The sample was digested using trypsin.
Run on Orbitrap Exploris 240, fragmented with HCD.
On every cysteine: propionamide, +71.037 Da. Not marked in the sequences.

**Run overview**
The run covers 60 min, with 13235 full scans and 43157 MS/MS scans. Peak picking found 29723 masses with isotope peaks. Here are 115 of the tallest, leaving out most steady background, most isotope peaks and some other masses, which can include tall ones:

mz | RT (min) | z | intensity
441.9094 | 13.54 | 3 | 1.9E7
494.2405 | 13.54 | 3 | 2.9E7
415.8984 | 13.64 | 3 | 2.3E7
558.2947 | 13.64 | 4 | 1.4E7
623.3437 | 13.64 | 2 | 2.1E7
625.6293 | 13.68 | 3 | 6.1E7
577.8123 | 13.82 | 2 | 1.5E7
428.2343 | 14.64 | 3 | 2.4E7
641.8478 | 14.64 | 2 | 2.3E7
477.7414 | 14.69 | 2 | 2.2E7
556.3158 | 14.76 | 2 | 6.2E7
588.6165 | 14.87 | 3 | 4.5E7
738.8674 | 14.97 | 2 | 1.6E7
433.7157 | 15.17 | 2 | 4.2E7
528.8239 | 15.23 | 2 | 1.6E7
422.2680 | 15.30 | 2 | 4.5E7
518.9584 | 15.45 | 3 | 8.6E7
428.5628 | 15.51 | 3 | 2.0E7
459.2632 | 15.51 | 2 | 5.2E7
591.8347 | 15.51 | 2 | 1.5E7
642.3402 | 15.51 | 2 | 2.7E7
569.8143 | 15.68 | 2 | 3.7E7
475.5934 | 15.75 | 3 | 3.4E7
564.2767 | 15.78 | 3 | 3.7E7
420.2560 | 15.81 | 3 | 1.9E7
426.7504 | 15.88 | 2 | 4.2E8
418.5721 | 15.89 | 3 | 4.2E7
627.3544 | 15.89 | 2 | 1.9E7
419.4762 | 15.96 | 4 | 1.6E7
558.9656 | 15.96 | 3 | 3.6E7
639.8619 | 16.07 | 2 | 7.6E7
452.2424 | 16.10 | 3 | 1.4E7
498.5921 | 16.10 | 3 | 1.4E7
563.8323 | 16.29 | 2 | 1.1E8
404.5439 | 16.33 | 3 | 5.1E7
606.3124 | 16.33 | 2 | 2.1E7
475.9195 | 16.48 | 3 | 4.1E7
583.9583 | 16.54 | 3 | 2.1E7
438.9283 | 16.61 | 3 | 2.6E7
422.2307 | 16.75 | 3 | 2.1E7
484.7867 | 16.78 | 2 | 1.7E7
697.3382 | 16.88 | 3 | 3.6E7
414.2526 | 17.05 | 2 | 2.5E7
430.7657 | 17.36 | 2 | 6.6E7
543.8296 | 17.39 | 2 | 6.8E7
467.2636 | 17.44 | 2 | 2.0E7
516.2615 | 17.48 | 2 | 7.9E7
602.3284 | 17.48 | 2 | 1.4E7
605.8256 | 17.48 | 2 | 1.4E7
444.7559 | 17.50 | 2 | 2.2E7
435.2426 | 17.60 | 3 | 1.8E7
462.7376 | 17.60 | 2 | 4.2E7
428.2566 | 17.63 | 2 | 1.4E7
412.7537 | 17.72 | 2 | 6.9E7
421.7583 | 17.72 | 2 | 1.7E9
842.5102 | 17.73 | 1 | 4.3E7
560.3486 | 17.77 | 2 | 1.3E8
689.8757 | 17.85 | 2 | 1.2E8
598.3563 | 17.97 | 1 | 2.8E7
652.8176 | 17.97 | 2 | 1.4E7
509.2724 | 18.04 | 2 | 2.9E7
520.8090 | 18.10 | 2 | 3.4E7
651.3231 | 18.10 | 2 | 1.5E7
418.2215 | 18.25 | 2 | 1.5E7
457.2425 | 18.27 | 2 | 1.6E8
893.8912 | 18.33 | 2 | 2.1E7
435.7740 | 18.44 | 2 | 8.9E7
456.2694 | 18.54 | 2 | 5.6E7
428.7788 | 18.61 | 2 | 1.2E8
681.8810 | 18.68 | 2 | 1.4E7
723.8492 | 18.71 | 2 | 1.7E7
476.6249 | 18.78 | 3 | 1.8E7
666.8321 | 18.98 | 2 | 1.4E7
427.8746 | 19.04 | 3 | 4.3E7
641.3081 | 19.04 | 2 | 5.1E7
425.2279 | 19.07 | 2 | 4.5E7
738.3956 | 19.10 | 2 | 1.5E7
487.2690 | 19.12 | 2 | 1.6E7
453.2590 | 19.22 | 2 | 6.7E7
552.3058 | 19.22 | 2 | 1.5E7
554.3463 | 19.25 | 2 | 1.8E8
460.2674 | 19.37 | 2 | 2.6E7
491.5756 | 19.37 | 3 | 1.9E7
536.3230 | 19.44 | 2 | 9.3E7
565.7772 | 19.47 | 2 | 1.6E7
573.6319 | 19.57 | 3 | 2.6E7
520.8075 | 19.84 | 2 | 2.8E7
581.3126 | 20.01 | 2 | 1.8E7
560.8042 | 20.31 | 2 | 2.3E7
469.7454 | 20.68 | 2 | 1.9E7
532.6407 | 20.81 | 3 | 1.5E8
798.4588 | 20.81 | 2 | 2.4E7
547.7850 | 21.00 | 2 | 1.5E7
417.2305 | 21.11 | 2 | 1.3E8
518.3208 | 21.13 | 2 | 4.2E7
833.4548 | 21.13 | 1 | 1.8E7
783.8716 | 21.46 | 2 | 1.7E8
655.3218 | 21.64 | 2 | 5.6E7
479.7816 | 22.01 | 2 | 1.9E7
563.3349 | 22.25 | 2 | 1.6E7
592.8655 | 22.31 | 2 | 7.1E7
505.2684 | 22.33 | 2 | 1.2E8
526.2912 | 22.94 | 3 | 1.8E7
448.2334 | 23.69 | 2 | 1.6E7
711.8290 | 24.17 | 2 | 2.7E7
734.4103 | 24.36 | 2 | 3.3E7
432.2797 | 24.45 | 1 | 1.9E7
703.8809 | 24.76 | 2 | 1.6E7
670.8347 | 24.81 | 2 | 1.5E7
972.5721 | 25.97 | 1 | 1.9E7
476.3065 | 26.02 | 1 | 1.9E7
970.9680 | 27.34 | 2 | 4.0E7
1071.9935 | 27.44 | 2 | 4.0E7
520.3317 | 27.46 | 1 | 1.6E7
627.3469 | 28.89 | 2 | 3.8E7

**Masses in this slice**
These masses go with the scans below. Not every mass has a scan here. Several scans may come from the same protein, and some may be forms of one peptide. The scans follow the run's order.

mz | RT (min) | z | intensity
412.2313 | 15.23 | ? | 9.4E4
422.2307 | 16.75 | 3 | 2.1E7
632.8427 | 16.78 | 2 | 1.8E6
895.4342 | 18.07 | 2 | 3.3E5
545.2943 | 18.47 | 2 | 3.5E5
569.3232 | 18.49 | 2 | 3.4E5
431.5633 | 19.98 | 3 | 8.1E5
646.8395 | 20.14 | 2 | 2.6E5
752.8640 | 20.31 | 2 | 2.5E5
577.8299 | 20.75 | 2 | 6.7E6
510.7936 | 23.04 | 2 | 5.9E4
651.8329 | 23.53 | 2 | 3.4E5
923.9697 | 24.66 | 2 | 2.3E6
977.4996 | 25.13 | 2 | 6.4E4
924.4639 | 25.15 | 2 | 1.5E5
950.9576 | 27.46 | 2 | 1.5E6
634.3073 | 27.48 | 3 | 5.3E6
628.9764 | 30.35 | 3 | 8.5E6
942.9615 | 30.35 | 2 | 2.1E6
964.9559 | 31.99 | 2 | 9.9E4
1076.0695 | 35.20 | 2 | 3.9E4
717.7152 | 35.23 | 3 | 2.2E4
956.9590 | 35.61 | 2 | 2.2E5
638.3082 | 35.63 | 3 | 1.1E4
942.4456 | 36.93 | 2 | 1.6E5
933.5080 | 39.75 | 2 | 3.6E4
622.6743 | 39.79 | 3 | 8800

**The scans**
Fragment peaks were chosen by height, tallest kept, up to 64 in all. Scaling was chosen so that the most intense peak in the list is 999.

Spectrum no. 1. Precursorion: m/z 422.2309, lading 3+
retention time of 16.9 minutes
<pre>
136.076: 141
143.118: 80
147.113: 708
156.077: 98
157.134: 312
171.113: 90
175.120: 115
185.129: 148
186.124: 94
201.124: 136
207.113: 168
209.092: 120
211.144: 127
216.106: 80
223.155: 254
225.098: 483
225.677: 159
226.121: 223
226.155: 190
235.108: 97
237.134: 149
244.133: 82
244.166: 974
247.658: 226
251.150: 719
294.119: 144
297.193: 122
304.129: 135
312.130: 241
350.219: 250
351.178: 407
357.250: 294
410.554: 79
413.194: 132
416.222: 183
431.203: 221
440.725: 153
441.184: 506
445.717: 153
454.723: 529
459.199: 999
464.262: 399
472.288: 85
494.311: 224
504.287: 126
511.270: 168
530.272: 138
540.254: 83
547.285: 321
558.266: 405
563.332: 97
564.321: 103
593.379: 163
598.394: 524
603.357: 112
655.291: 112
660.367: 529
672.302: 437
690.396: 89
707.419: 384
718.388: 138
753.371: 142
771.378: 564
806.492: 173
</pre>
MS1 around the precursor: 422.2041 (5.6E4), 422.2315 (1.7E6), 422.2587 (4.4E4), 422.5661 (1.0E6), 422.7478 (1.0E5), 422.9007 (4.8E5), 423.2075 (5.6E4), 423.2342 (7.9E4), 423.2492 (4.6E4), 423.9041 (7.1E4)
Peptide: HSSFVNVHLPK, almost certain
Fragment assignments: 459.199 b4, 244.166 y2, 251.150 internal-HL, 147.113 y1, 771.378 b7, 454.723 b8++, 441.184 b4-H2O, 225.098 b2, 351.178 internal-NVH, 558.266 b5, 464.262 internal-NVHL, 707.419 y6, 357.250 y3, 223.155 internal-HL-CO, 350.219 internal-VHL, 312.130 b3, 247.658 y4++, 494.311 y4, 431.203 a4, 226.155 y2-H2O, 806.492 y7, 207.113 internal-SF-CO, 511.270 b9++, 593.379 y5, 445.717 b8-H2O++, 237.134 internal-VH, 294.119 b3-H2O, 753.371 b7-H2O, 530.272 a5, 211.144 internal-LP, 297.193 y5++, 655.291 b6-NH3, 235.108 internal-SF, 690.396 y6-NH3, 540.254 b5-H2O

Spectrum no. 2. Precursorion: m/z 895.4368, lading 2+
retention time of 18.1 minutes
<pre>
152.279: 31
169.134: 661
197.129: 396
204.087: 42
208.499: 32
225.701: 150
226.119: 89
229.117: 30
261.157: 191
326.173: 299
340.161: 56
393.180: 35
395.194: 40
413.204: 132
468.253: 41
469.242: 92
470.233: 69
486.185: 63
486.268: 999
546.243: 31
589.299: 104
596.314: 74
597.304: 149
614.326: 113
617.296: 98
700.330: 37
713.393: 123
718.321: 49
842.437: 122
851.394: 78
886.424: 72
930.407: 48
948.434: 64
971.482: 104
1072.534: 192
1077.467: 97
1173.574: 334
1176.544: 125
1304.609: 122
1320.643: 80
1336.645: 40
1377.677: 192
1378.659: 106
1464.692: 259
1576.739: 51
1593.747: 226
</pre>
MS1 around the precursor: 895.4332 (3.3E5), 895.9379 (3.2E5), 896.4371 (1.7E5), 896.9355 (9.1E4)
Peptide: PVESGFTTEEVQPQNK, almost certain
Fragment assignments: 486.268 y4, 169.134 a2, 197.129 b2, 1173.574 y10, 326.173 b3, 1464.692 y13, 1593.747 y14, 1072.534 y9, 1377.677 y12, 261.157 y2, 597.304 y5-NH3, 413.204 b4, 1176.544 b11, 713.393 y6, 842.437 y7, 1304.609 b12, 614.326 y5, 971.482 y8, 589.299 a6, 617.296 b6, 1077.467 b10, 469.242 y4-NH3, 226.119 internal-QP, 1320.643 y11, 886.424 precursor-H2O++, 470.233 b5, 948.434 b9, 340.161 internal-PQN, 1576.739 y14-NH3, 930.407 b9-H2O, 395.194 b4-H2O, 700.330 b7-H2O, 393.180 internal-SGFT, 229.117 internal-VE

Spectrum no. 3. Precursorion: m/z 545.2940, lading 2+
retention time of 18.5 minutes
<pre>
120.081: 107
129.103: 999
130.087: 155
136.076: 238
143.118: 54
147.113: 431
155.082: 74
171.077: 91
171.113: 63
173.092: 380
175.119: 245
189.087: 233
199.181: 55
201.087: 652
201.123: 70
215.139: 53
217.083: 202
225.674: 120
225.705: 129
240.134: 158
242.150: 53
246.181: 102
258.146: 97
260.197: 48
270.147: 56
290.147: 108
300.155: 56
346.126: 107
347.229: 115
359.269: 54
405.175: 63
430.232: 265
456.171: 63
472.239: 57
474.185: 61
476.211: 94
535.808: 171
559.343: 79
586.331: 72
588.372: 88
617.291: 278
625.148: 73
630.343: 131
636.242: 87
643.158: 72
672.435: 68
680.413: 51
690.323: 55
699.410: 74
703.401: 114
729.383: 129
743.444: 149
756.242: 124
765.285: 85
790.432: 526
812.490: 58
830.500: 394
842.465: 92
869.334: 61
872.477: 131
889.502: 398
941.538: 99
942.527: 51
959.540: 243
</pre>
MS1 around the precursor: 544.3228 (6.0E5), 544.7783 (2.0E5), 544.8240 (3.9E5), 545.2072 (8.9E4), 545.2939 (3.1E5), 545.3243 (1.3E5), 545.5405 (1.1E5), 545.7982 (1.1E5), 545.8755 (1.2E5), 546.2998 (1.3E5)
Peptide: AEVSDQLSLK, almost certain
Fragment assignments: 129.103 y1-H2O, 201.087 b2, 790.432 y7, 147.113 y1, 889.502 y8, 173.092 a2, 130.087 y1-NH3, 872.477 y8-NH3, 347.229 y3, 703.401 y6, 588.372 y5, 300.155 b3, 260.197 y2

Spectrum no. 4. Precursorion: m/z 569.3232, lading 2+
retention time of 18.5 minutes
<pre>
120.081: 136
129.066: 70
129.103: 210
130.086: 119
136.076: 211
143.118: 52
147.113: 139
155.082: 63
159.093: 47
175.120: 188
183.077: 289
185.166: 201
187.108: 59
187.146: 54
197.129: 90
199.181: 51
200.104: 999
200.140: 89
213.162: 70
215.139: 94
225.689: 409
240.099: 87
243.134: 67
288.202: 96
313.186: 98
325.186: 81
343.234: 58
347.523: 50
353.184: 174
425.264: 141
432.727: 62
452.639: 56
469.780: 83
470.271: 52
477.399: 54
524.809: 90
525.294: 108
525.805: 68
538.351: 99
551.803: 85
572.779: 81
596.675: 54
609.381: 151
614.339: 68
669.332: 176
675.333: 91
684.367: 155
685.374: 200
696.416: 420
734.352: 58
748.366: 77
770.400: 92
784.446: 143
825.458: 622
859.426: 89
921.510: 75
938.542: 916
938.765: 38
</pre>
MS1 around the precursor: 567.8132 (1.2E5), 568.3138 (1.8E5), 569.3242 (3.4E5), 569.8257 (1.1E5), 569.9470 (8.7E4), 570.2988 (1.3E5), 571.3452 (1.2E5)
Peptide: AQLESALHLR, almost certain
Fragment assignments: 200.104 b2, 938.542 y8, 825.458 y7, 696.416 y6, 183.077 b2-NH3, 175.120 y1, 609.381 y5, 425.264 y3, 525.294 y9-NH3++, 538.351 y4, 313.186 b3, 288.202 y2, 215.139 internal-LE-CO, 469.780 y8++, 921.510 y8-NH3, 243.134 internal-LE

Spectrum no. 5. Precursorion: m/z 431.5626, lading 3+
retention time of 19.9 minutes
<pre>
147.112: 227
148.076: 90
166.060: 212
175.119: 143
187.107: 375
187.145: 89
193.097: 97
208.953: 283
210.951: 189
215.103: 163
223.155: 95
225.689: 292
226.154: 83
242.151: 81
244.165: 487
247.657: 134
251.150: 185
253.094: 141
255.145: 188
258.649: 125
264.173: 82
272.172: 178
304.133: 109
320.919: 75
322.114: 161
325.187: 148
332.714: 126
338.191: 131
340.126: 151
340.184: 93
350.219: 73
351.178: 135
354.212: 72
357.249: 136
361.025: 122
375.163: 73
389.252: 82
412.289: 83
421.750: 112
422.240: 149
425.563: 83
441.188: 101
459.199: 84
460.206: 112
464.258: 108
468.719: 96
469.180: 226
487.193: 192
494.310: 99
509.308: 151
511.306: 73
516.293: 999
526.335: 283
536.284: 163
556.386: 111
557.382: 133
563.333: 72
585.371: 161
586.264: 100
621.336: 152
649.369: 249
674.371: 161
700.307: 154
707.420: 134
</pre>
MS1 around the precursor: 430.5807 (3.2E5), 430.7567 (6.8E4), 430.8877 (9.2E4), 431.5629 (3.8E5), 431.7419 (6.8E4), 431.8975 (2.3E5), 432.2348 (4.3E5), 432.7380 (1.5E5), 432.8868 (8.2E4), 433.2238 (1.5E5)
Relative to scan 1, this peptide measures about 28.00 Da heavier. The peaks in common include that scan's y1, y2, y3, y4, y4++ and y6. Shifted by that mass, divided by the ion's charge: scan 1's b2 to 253.094, b3 to 340.126, b4 to 487.193, b5 to 586.264, b8++ to 468.719.
Peptide: (+27.99)-HSSFVNVHLPK, highly likely
Fragment assignments: 244.165 y2, 147.112 y1, 469.180 b4-H2O, 166.060 b1, 487.193 b4, 322.114 b3-H2O, 700.307 b6, 340.126 b3, 253.094 b2, 357.249 y3, 351.178 internal-NVH, 247.657 y4++, 707.420 y6, 460.206 b8-NH3++, 464.258 internal-NVHL, 586.264 b5, 494.310 y4, 468.719 b8++, 459.199 a4, 226.154 y2-H2O, 425.563 precursor-H2O+++, 350.219 internal-VHL, 354.212 y6++

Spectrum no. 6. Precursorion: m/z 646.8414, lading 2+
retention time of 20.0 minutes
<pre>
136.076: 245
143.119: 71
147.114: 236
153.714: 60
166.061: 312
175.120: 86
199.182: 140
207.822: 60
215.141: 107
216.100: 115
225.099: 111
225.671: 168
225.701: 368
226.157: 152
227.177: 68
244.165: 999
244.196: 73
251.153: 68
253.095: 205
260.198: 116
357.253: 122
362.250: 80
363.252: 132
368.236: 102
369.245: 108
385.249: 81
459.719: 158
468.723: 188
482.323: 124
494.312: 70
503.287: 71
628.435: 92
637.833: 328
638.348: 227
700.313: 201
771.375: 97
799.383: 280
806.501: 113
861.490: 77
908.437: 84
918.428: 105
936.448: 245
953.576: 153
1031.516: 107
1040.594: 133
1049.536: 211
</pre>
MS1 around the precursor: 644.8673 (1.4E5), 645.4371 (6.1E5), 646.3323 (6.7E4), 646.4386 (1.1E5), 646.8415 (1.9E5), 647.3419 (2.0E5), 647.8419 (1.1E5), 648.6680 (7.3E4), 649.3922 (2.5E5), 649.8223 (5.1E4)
The same neutral mass as scan 5, at another charge and at about the same time. Recurring here: that scan's b1, b2, b6, b8++, y1, y2, y3 and y4.
Peptide: (+27.99)-HSSFVNVHLPK, highly likely
Fragment assignments: 244.165 y2, 637.833 precursor-H2O++, 166.061 b1, 799.383 b7, 936.448 b8, 147.114 y1, 1049.536 b9, 253.095 b2, 700.313 b6, 468.723 b8++, 459.719 b8-H2O++, 953.576 y8, 226.157 y2-H2O, 1040.594 y9, 357.253 y3, 806.501 y7, 225.099 a2, 1031.516 b9-H2O, 918.428 b8-H2O, 494.312 y4, 251.153 internal-HL

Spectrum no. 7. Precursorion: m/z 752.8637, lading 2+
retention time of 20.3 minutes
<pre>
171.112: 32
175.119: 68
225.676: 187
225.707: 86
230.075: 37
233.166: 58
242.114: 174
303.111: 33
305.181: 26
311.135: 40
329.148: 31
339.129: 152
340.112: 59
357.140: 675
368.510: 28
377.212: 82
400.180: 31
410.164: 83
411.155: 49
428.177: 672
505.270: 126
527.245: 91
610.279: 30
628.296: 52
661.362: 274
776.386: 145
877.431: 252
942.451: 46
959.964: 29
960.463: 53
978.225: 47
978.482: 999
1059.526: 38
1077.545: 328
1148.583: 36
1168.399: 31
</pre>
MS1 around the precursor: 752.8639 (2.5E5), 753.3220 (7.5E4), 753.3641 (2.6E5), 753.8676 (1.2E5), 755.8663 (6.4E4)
Peptide: (+27.99)-VNDAVTTDGVQTTR, highly likely
Fragment assignments: 978.482 y9, 357.140 b3, 428.177 b4, 1077.545 y10, 661.362 y6, 877.431 y8, 242.114 b2, 339.129 b3-H2O, 776.386 y7, 505.270 y4, 527.245 b5, 410.164 b4-H2O, 377.212 y3, 175.119 y1, 340.112 b3-NH3, 960.463 y9-H2O, 628.296 b6, 411.155 b4-NH3, 1059.526 y10-H2O, 230.075 internal-ND, 1148.583 y11, 171.112 internal-AV, 329.148 a3, 400.180 a4, 610.279 b6-H2O

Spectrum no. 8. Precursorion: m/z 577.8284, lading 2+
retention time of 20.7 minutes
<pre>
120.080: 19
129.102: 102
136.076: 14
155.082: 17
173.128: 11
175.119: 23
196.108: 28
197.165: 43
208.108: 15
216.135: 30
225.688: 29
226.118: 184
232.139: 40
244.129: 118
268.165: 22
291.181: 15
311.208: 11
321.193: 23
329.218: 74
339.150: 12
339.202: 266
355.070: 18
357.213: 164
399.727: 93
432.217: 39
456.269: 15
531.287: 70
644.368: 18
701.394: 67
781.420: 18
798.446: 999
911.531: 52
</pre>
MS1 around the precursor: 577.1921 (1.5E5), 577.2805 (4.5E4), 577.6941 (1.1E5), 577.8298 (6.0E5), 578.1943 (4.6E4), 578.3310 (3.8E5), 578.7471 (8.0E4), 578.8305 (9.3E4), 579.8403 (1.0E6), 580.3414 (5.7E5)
Peptide: (+27.99)-SKLPGIVAEGR, highly likely
Fragment assignments: 798.446 y8, 339.202 b3-H2O, 226.118 b2-H2O, 357.213 b3, 244.129 b2, 399.727 y8++, 329.218 a3, 531.287 y5, 701.394 y7, 911.531 y9, 232.139 y2, 432.217 y4, 216.135 a2, 175.119 y1, 268.165 internal-LPG, 781.420 y8-NH3, 644.368 y6, 155.082 internal-PG, 456.269 y9++

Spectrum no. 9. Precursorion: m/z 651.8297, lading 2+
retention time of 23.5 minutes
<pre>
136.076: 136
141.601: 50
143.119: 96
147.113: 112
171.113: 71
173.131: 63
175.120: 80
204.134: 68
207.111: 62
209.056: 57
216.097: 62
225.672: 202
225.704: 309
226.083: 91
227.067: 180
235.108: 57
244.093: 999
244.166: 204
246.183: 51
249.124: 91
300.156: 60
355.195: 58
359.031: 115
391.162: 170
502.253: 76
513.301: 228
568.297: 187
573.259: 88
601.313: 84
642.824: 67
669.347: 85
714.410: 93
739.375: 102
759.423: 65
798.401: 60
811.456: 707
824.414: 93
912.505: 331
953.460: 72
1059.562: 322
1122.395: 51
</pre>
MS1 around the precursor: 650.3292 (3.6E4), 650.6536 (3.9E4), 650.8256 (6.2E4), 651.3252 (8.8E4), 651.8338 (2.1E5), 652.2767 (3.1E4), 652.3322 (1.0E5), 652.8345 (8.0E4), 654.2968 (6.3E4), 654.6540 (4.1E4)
Peptide: DQFTPLVEEPK, almost certain
Fragment assignments: 244.093 b2, 811.456 y7, 912.505 y8, 244.166 y2, 568.297 internal-PLVEE, 227.067 b2-NH3, 391.162 b3, 147.113 y1, 714.410 y6, 249.124 internal-FT, 226.083 b2-H2O, 502.253 y4, 642.824 precursor-H2O++, 216.097 a2, 355.195 y3-H2O

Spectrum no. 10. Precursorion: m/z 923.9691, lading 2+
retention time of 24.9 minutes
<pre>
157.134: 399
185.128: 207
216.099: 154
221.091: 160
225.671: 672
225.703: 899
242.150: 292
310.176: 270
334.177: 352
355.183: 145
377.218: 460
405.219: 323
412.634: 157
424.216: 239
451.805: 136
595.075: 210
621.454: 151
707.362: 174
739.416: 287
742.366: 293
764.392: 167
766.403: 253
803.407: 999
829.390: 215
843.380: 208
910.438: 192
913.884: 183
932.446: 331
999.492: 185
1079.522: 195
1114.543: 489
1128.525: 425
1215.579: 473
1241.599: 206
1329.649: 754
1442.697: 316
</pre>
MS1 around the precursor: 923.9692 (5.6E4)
Peptide: AIGYLNTGYQTQLNYK, almost certain
Fragment assignments: 803.407 y13++, 1329.649 y11, 1114.543 y9, 1215.579 y10, 377.218 a4, 157.134 a2, 334.177 internal-IGY, 405.219 b4, 242.150 b3, 310.176 y2, 766.403 y6, 424.216 y3, 185.128 b2, 221.091 internal-GY, 216.099 internal-NT

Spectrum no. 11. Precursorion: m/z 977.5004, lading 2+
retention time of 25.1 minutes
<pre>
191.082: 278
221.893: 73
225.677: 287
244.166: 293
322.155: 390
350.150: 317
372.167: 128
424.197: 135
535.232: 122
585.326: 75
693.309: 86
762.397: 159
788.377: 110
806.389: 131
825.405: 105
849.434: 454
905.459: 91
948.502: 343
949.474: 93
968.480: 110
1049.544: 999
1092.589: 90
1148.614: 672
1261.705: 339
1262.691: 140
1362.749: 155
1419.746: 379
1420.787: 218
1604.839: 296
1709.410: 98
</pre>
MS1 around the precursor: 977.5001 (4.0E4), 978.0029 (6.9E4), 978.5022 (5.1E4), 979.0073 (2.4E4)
Peptide: YWGQGTLVTVSSASTTAPK, almost certain
Fragment assignments: 1049.544 y11, 1148.614 y12, 849.434 y9, 322.155 a2, 1419.746 y15, 948.502 y10, 1261.705 y13, 350.150 b2, 1604.839 y17, 244.166 y2, 762.397 y8, 1362.749 y14, 806.389 b7, 372.167 internal-WGQ, 535.232 b4, 788.377 b7-H2O, 968.480 precursor-H2O++, 905.459 b8, 693.309 b6

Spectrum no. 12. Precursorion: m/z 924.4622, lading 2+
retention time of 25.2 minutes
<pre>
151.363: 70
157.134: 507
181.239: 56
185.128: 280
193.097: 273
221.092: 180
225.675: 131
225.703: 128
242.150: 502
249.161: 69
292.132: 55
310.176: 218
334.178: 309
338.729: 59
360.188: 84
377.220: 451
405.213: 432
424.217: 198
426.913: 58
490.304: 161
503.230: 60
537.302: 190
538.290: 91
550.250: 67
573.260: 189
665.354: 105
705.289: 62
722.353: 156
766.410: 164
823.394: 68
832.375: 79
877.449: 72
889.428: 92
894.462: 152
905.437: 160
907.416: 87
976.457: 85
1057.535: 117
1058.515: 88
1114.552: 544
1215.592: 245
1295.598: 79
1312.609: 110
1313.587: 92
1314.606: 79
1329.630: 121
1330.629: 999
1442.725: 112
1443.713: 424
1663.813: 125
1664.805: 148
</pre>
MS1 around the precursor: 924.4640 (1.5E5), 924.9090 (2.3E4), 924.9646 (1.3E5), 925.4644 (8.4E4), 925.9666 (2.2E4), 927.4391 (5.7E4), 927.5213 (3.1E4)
Compared with scan 10, this peptide measures about 0.99 Da heavier. Shared peaks include scan 10's b2, b3, b4, y2, y3, y6, y9 and y10. Shifted by that mass: scan 10's y11 to 1330.629.
Peptide: AIGYLN(+0.98)TGYQTQLNYK, almost certain
Fragment assignments: 1330.629 y11, 1114.552 y9, 157.134 a2, 242.150 b3, 377.220 a4, 405.213 b4, 1443.713 y12, 334.178 internal-IGY, 185.128 b2, 193.097 internal-GY-CO, 1215.592 y10, 310.176 y2, 424.217 y3, 537.302 y4, 221.092 internal-GY, 766.410 y6, 722.353 y12++, 894.462 y7, 1664.805 y14 isotope, 1663.813 y14, 1057.535 y8, 1312.609 y11-H2O, 665.354 y5, 1313.587 y11-NH3, 877.449 y7-NH3, 823.394 y14-H2O++

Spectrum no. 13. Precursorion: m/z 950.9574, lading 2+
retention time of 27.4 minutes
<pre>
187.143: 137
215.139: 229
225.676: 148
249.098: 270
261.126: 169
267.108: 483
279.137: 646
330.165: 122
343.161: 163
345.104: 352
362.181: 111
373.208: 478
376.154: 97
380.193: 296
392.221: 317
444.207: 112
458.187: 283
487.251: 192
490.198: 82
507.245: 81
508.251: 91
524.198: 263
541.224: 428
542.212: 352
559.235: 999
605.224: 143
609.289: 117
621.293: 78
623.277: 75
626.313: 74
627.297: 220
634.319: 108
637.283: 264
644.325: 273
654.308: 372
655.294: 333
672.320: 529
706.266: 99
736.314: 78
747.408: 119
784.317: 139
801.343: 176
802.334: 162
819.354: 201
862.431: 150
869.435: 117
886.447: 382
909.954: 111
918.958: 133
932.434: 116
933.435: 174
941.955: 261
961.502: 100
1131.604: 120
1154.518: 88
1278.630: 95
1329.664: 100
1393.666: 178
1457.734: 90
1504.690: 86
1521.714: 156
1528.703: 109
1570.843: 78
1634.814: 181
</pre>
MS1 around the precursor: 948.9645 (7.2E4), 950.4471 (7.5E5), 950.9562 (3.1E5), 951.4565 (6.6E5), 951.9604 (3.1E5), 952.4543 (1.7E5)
Peptide: EHLQDM(+15.99)GLVDLFNPEK, almost certain
Fragment assignments: 267.108 b2, 373.208 y3, 886.447 y15++, 380.193 b3, 249.098 b2-H2O, 941.955 precursor-H2O++, 487.251 y4, 1634.814 y14, 1393.666 y12, 1521.714 y13, 862.431 y7, 918.958 precursor-CH4SO++, 1131.604 y10, 747.408 y6, 362.181 b3-H2O, 1528.703 b13, 634.319 y5, 1329.664 y12-CH4SO, 961.502 y8, 1278.630 y11, 508.251 b4, 1457.734 y13-CH4SO, 1154.518 b10, 1504.690 y13-NH3, 623.277 b5

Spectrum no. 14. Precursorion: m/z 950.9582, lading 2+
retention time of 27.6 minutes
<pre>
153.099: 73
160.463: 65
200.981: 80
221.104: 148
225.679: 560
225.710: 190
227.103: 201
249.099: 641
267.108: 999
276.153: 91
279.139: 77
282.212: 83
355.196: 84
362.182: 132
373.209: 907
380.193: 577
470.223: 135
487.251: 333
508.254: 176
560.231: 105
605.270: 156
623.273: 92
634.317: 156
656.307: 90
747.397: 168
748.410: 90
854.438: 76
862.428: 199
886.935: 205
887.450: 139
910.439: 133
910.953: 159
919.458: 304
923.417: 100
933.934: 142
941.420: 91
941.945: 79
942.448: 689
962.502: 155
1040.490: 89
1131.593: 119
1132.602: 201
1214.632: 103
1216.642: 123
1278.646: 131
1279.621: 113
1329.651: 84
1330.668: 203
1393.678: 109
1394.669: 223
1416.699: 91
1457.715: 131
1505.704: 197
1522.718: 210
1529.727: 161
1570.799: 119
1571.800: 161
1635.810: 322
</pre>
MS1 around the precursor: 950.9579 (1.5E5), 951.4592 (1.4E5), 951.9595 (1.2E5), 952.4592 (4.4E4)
Same precursor as scan 13 and at about the same time. The peaks in common include scan 13's y3, y4, y5, y6, y7, y10, y11 and y12.
Peptide: EHLQDM(+15.99)GLVDLFNPEK, almost certain
Fragment assignments: 267.108 b2, 373.209 y3, 942.448 precursor-NH3++, 249.099 b2-H2O, 380.193 b3, 487.251 y4, 227.103 internal-PE, 862.428 y7, 508.254 b4, 747.397 y6, 1571.800 y14-CH4SO isotope, 605.270 b5-H2O, 634.317 y5, 470.223 y4-NH3, 362.182 b3-H2O, 1457.715 y13-CH4SO, 1278.646 y11, 1570.799 y14-CH4SO, 1131.593 y10, 1393.678 y12, 1214.632 y11-CH4SO, 623.273 b5, 276.153 y2, 355.196 y3-H2O, 941.945 precursor-H2O++

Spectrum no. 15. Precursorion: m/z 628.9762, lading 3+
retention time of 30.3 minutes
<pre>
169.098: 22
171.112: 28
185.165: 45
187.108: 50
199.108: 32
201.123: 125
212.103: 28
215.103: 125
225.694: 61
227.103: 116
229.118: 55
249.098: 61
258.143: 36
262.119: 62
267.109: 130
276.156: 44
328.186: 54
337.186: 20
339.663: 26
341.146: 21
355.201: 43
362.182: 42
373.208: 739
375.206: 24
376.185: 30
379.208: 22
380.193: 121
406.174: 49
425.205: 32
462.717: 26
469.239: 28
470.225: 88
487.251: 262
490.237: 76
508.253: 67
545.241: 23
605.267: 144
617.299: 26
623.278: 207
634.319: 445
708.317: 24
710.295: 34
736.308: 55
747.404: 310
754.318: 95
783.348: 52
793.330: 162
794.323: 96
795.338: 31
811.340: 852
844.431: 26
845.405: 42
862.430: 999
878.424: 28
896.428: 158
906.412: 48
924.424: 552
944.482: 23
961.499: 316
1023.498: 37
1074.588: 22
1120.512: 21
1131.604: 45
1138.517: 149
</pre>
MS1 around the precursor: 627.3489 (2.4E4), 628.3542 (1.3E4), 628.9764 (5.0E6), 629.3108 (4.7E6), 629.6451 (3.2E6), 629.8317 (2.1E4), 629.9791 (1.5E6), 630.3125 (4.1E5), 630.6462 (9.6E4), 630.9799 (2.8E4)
Compared with scan 13, the neutral mass is about 15.99 Da lighter. Recurring here: that scan's b5, y3, y4, y5, y6, y7, y8 and y10. Moved by the same mass: scan 13's b10 to 1138.517.
Peptide: EHLQDMGLVDLFNPEK, almost certain
Fragment assignments: 862.430 y7, 811.340 b7, 373.208 y3, 924.424 b8, 634.319 y5, 961.499 y8, 747.404 y6, 487.251 y4, 623.278 b5, 793.330 b7-H2O, 896.428 a8, 1138.517 b10, 605.267 b5-H2O, 267.109 b2, 201.123 internal-DL-CO, 215.103 internal-VD, 380.193 b3, 227.103 internal-PE, 754.318 b6, 470.225 y4-NH3, 490.237 b4-H2O, 508.253 b4, 262.119 internal-FN, 249.098 b2-H2O, 229.118 internal-DL, 736.308 b6-H2O, 328.186 internal-LVD, 783.348 a7, 187.108 y3++, 406.174 b7++, 906.412 b8-H2O, 1131.604 y10, 276.156 y2, 355.201 y3-H2O, 362.182 b3-H2O, 845.405 y7-NH3, 1023.498 b9, 258.143 y2-H2O, 199.108 internal-PE-CO, 376.185 internal-DLF, 212.103 internal-NP, 171.112 internal-GL, 469.239 y4-H2O, 462.717 b8++, 617.299 y5-NH3, 1074.588 y9, 379.208 internal-HLQ, 341.146 internal-NPE, 1120.512 b10-H2O

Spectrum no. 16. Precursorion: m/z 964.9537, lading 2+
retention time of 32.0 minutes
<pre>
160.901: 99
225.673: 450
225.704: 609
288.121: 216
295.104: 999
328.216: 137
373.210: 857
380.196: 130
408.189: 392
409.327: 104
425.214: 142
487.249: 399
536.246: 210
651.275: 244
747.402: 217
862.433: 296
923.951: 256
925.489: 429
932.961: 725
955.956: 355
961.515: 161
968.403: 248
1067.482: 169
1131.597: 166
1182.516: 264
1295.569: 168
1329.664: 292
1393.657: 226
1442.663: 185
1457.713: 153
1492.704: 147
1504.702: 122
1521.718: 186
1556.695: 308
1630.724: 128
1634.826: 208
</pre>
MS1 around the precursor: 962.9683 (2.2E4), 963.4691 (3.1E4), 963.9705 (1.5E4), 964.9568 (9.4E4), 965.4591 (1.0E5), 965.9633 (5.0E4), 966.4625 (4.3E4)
Against scan 14, this peptide measures about 27.99 Da heavier. Shared peaks include that scan's y3, y4, y6, y7, y10 and y12. Moved by the same mass: that scan's b2 to 295.104, b3 to 408.189, b4 to 536.246, b5 to 651.275.
Peptide: (+27.99)-EHLQDM(+15.99)GLVDLFNPEK, highly likely
Fragment assignments: 295.104 b2, 373.210 y3, 932.961 precursor-CH4SO++, 487.249 y4, 408.189 b3, 955.956 precursor-H2O++, 1556.695 b13, 862.433 y7, 1329.664 y12-CH4SO, 1182.516 b10, 968.403 b8, 651.275 b5, 1393.657 y12, 747.402 y6, 536.246 b4, 1634.826 y14, 1521.718 y13, 1442.663 b12, 1067.482 b9, 1295.569 b11, 1131.597 y10, 961.515 y8, 1492.704 b13-CH4SO, 380.196 a3, 1504.702 y13-NH3

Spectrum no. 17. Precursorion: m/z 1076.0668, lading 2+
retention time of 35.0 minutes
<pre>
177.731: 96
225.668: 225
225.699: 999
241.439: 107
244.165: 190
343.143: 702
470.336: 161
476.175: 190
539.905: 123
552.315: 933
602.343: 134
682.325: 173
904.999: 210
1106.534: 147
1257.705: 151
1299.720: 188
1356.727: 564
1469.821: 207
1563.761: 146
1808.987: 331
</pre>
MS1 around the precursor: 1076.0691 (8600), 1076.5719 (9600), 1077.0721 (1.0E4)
Peptide: CPAPELLGGPSVFIFPPNPK, highly likely
Fragment assignments: 552.315 y5, 343.143 b3, 1356.727 y13, 1808.987 y17, 904.999 y17++, 1469.821 y14, 244.165 y2, 1299.720 y12, 682.325 b6

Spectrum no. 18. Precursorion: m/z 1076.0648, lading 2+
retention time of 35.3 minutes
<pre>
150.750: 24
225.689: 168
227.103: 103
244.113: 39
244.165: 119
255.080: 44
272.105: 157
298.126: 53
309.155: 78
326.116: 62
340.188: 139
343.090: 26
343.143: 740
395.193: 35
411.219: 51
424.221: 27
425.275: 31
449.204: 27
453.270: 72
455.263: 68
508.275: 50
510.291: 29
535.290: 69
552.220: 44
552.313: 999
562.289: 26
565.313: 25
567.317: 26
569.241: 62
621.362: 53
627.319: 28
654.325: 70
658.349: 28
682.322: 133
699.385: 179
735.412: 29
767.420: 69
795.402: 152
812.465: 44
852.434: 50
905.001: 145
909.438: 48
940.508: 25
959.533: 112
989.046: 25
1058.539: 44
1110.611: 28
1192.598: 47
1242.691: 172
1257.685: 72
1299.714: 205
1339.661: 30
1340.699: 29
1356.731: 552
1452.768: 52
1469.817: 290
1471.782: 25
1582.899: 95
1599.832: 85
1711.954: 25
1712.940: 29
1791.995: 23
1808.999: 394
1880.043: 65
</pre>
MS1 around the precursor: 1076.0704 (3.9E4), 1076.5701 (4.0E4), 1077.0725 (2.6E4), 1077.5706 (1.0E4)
The same precursor as scan 17 and at about the same time. The peaks in common include scan 17's b6, y2, y5, y12, y13, y14, y17 and y17++.
Peptide: CPAPELLGGPSVFIFPPNPK, almost certain
Fragment assignments: 552.313 y5, 343.143 b3, 1356.731 y13, 1808.999 y17, 1469.817 y14, 1299.714 y12, 699.385 y6, 1242.691 y11, 272.105 b2, 795.402 b7, 905.001 y17++, 340.188 internal-PEL, 682.322 b6, 244.165 y2, 959.533 y8, 227.103 internal-PE, 1582.899 y15, 1599.832 b15, 309.155 internal-PPN, 453.270 internal-PELL, 654.325 a6, 535.290 y5-NH3, 455.263 y4, 1880.043 y18, 569.241 b5, 621.362 internal-PAPELL, 1452.768 b14, 852.434 b8, 508.275 internal-PAPEL, 909.438 b9, 1192.598 b12, 812.465 y7, 244.113 a2, 395.193 internal-PAPE, 1339.661 b13, 735.412 y14++, 510.291 internal-PELLG, 567.317 internal-PELLGG, 940.508 y18++, 989.046 y19++, 1711.954 y16, 1791.995 y17-NH3

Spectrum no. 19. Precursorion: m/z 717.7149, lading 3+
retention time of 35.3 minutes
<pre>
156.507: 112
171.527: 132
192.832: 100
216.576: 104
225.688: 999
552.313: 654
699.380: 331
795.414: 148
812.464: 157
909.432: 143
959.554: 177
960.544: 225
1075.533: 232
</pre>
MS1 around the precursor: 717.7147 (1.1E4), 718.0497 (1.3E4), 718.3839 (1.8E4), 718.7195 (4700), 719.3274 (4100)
Same neutral mass as scan 18, in a different charge state and at about the same time. Shared peaks include scan 18's b7, b9, y5, y6, y7 and y8.
Peptide: CPAPELLGGPSVFIFPPNPK, highly likely
Fragment assignments: 552.313 y5, 699.380 y6, 1075.533 b11-H2O, 959.554 y8, 812.464 y7, 795.414 b7, 909.432 b9

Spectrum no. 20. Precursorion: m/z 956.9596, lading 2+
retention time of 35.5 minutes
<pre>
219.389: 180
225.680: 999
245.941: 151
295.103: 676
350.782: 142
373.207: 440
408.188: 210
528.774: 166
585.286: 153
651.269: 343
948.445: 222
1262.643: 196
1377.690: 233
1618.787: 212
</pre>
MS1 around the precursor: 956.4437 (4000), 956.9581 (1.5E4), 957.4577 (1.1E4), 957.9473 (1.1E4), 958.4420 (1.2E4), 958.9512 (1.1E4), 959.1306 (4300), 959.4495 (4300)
Peptide: (+27.99)-EHLQDMGLVDLFNPEK, about even
Fragment assignments: 295.103 b2, 373.207 y3, 651.269 b5, 1377.690 y12, 948.445 precursor-NH3++, 1618.787 y14, 408.188 b3, 1262.643 y11

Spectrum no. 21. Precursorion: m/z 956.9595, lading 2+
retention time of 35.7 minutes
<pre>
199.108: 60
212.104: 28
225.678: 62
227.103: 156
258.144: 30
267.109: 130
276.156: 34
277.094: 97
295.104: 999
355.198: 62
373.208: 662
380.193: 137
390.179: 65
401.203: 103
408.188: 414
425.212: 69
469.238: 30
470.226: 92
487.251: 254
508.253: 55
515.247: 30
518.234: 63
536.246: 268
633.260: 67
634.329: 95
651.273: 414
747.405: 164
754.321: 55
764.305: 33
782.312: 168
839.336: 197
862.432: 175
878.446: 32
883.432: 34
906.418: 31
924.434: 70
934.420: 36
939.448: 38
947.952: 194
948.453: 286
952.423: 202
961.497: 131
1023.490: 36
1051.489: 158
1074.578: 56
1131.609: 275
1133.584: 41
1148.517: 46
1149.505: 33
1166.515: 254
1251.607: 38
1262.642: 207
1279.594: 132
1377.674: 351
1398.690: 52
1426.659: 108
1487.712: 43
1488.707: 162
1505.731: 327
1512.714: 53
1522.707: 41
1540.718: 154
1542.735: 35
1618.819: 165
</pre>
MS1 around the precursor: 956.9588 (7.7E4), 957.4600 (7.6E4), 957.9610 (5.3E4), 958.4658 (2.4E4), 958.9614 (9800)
Relative to scan 16, this peptide measures about 15.99 Da lighter. The peaks in common include scan 16's b4, b5, y3, y4, y6, y7, y8 and y10. Shifted by that mass: that scan's b8 to 952.423, b9 to 1051.489, b10 to 1166.515, b11 to 1279.594, b12 to 1426.659.
Peptide: (+27.99)-EHLQDMGLVDLFNPEK, highly likely
Fragment assignments: 295.104 b2, 373.208 y3, 408.188 b3, 651.273 b5, 1377.674 y12, 1505.731 y13, 948.453 precursor-NH3++, 1131.609 y10, 536.246 b4, 487.251 y4, 1166.515 b10, 1262.642 y11, 952.423 b8, 839.336 b7, 947.952 precursor-H2O++, 862.432 y7, 782.312 b6, 1618.819 y14, 747.405 y6, 1488.707 y13-NH3, 1051.489 b9, 227.103 internal-PE, 1540.718 b13, 380.193 a3, 1279.594 b11, 961.497 y8, 267.109 a2, 1426.659 b12, 277.094 b2-H2O, 470.226 y4-NH3, 633.260 b5-H2O, 390.179 b3-H2O, 518.234 b4-H2O, 355.198 y3-H2O, 199.108 internal-PE-CO, 1074.578 y9, 754.321 a6, 508.253 a4, 1512.714 a13, 1487.712 y13-H2O, 1522.707 b13-H2O, 1251.607 a11, 1023.490 a9, 276.156 y2, 764.305 b6-H2O, 878.446 y15++, 258.144 y2-H2O, 469.238 y4-H2O, 212.104 internal-NP

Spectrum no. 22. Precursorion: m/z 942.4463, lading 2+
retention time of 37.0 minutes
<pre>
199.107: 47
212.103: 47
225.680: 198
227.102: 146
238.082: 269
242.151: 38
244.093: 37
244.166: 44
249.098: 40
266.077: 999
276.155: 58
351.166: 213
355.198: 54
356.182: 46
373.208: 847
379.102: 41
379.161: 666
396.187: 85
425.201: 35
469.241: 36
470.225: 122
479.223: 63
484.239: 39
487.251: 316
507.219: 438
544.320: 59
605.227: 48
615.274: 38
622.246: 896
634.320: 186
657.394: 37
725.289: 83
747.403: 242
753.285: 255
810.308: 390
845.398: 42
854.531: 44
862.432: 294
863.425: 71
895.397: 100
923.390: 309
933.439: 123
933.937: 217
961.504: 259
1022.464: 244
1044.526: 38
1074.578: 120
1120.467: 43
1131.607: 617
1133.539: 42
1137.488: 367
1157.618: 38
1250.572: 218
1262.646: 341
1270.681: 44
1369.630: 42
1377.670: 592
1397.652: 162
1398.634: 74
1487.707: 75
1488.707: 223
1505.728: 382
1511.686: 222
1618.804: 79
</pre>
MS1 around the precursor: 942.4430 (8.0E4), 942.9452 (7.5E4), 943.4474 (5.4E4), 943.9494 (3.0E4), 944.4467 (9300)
Against scan 13, the neutral mass is about 17.02 Da lighter. Shared peaks include scan 13's y3, y4, y5, y6, y7, y8 and y10. Moved by the same mass: scan 13's b10 to 1137.488, b13 to 1511.686.
Peptide: EH(+15.99)LQ(-17.03)DMGLVDLFNPEK, more likely than not
Fragment assignments: 622.246 b5, 373.208 y3, 1131.607 y10, 1377.670 y12, 507.219 b4, 810.308 b7, 1137.488 b10, 1262.646 y11, 487.251 y4, 923.390 b8, 862.432 y7, 961.504 y8, 753.285 b6, 1022.464 b9, 747.403 y6, 1488.707 y13, 1511.686 b13, 1250.572 b11, 933.937 precursor-NH3++, 634.320 y5, 1397.652 b12, 227.102 internal-PE, 933.439 precursor-H2O++, 470.225 y4-NH3, 1074.578 y9, 895.397 a8, 396.187 b3, 725.289 a6, 479.223 a4, 276.155 y2, 355.198 y3-H2O, 199.107 internal-PE-CO, 212.103 internal-NP, 356.182 y3-NH3, 1120.467 b10-NH3, 845.398 y7-NH3, 469.241 y4-H2O

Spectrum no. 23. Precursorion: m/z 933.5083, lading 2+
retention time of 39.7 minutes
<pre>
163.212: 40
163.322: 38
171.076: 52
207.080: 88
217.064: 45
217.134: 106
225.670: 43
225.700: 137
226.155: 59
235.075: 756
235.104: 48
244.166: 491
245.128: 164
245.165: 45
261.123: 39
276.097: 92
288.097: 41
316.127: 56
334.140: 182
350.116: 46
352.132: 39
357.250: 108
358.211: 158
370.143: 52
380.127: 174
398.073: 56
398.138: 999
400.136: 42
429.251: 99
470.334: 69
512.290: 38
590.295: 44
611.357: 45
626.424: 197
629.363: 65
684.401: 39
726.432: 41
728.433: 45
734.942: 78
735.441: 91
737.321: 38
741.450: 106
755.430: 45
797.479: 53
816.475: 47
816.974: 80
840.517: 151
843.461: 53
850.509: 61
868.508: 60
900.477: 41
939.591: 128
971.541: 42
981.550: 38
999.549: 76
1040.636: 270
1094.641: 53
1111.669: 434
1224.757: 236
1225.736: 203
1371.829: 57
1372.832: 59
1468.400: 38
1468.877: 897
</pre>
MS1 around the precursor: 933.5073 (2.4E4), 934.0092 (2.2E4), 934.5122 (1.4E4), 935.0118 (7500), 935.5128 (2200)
Peptide: M(+15.99)SYPFLATVVDGVLLPK, almost certain
Fragment assignments: 398.138 b3, 1468.877 y14, 235.075 b2, 244.166 y2, 1111.669 y11, 1040.636 y10, 1224.757 y12, 626.424 y6, 334.140 b3-CH4SO, 380.127 b3-H2O, 245.128 internal-PF, 358.211 internal-PFL, 840.517 y8, 939.591 y9, 357.250 y3, 217.134 internal-PF-CO, 741.450 y7, 429.251 internal-PFLA, 735.441 y14++ isotope, 207.080 a2, 816.974 y15++ isotope, 734.942 y14++, 470.334 y4, 629.363 internal-PFLATV, 226.155 y2-H2O, 1372.832 y13 isotope, 1371.829 y13, 1094.641 y11-NH3, 171.076 b2-CH4SO, 370.143 a3, 816.475 y15++, 217.064 b2-H2O, 726.432 y14-NH3++, 261.123 internal-YP

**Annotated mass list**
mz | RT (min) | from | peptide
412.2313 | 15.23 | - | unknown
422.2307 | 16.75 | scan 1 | HSSFVNVHLPK
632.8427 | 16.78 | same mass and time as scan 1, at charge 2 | HSSFVNVHLPK
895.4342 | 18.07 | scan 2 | PVESGFTTEEVQPQNK
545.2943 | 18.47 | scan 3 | AEVSDQLSLK
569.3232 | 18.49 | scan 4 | AQLESALHLR
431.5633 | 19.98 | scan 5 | (+27.99)-HSSFVNVHLPK
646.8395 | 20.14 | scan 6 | (+27.99)-HSSFVNVHLPK
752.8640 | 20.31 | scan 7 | (+27.99)-VNDAVTTDGVQTTR
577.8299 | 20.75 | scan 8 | (+27.99)-SKLPGIVAEGR
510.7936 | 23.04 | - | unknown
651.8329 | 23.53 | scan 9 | DQFTPLVEEPK
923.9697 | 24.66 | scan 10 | AIGYLNTGYQTQLNYK
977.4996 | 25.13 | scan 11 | YWGQGTLVTVSSASTTAPK
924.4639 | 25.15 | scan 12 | AIGYLN(+0.98)TGYQTQLNYK
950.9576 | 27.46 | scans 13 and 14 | EHLQDM(+15.99)GLVDLFNPEK
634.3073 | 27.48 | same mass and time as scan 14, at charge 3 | EHLQDM(+15.99)GLVDLFNPEK
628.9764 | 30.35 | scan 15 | EHLQDMGLVDLFNPEK
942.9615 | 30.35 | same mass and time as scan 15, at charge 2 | EHLQDMGLVDLFNPEK
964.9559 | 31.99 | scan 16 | (+27.99)-EHLQDM(+15.99)GLVDLFNPEK
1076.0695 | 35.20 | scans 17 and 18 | CPAPELLGGPSVFIFPPNPK
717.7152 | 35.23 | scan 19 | CPAPELLGGPSVFIFPPNPK
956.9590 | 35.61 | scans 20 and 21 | (+27.99)-EHLQDMGLVDLFNPEK
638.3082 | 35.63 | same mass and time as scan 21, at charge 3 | (+27.99)-EHLQDMGLVDLFNPEK
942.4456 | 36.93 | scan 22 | EH(+15.99)LQ(-17.03)DMGLVDLFNPEK (uncertain)
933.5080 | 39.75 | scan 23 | M(+15.99)SYPFLATVVDGVLLPK
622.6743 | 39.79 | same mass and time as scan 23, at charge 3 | M(+15.99)SYPFLATVVDGVLLPK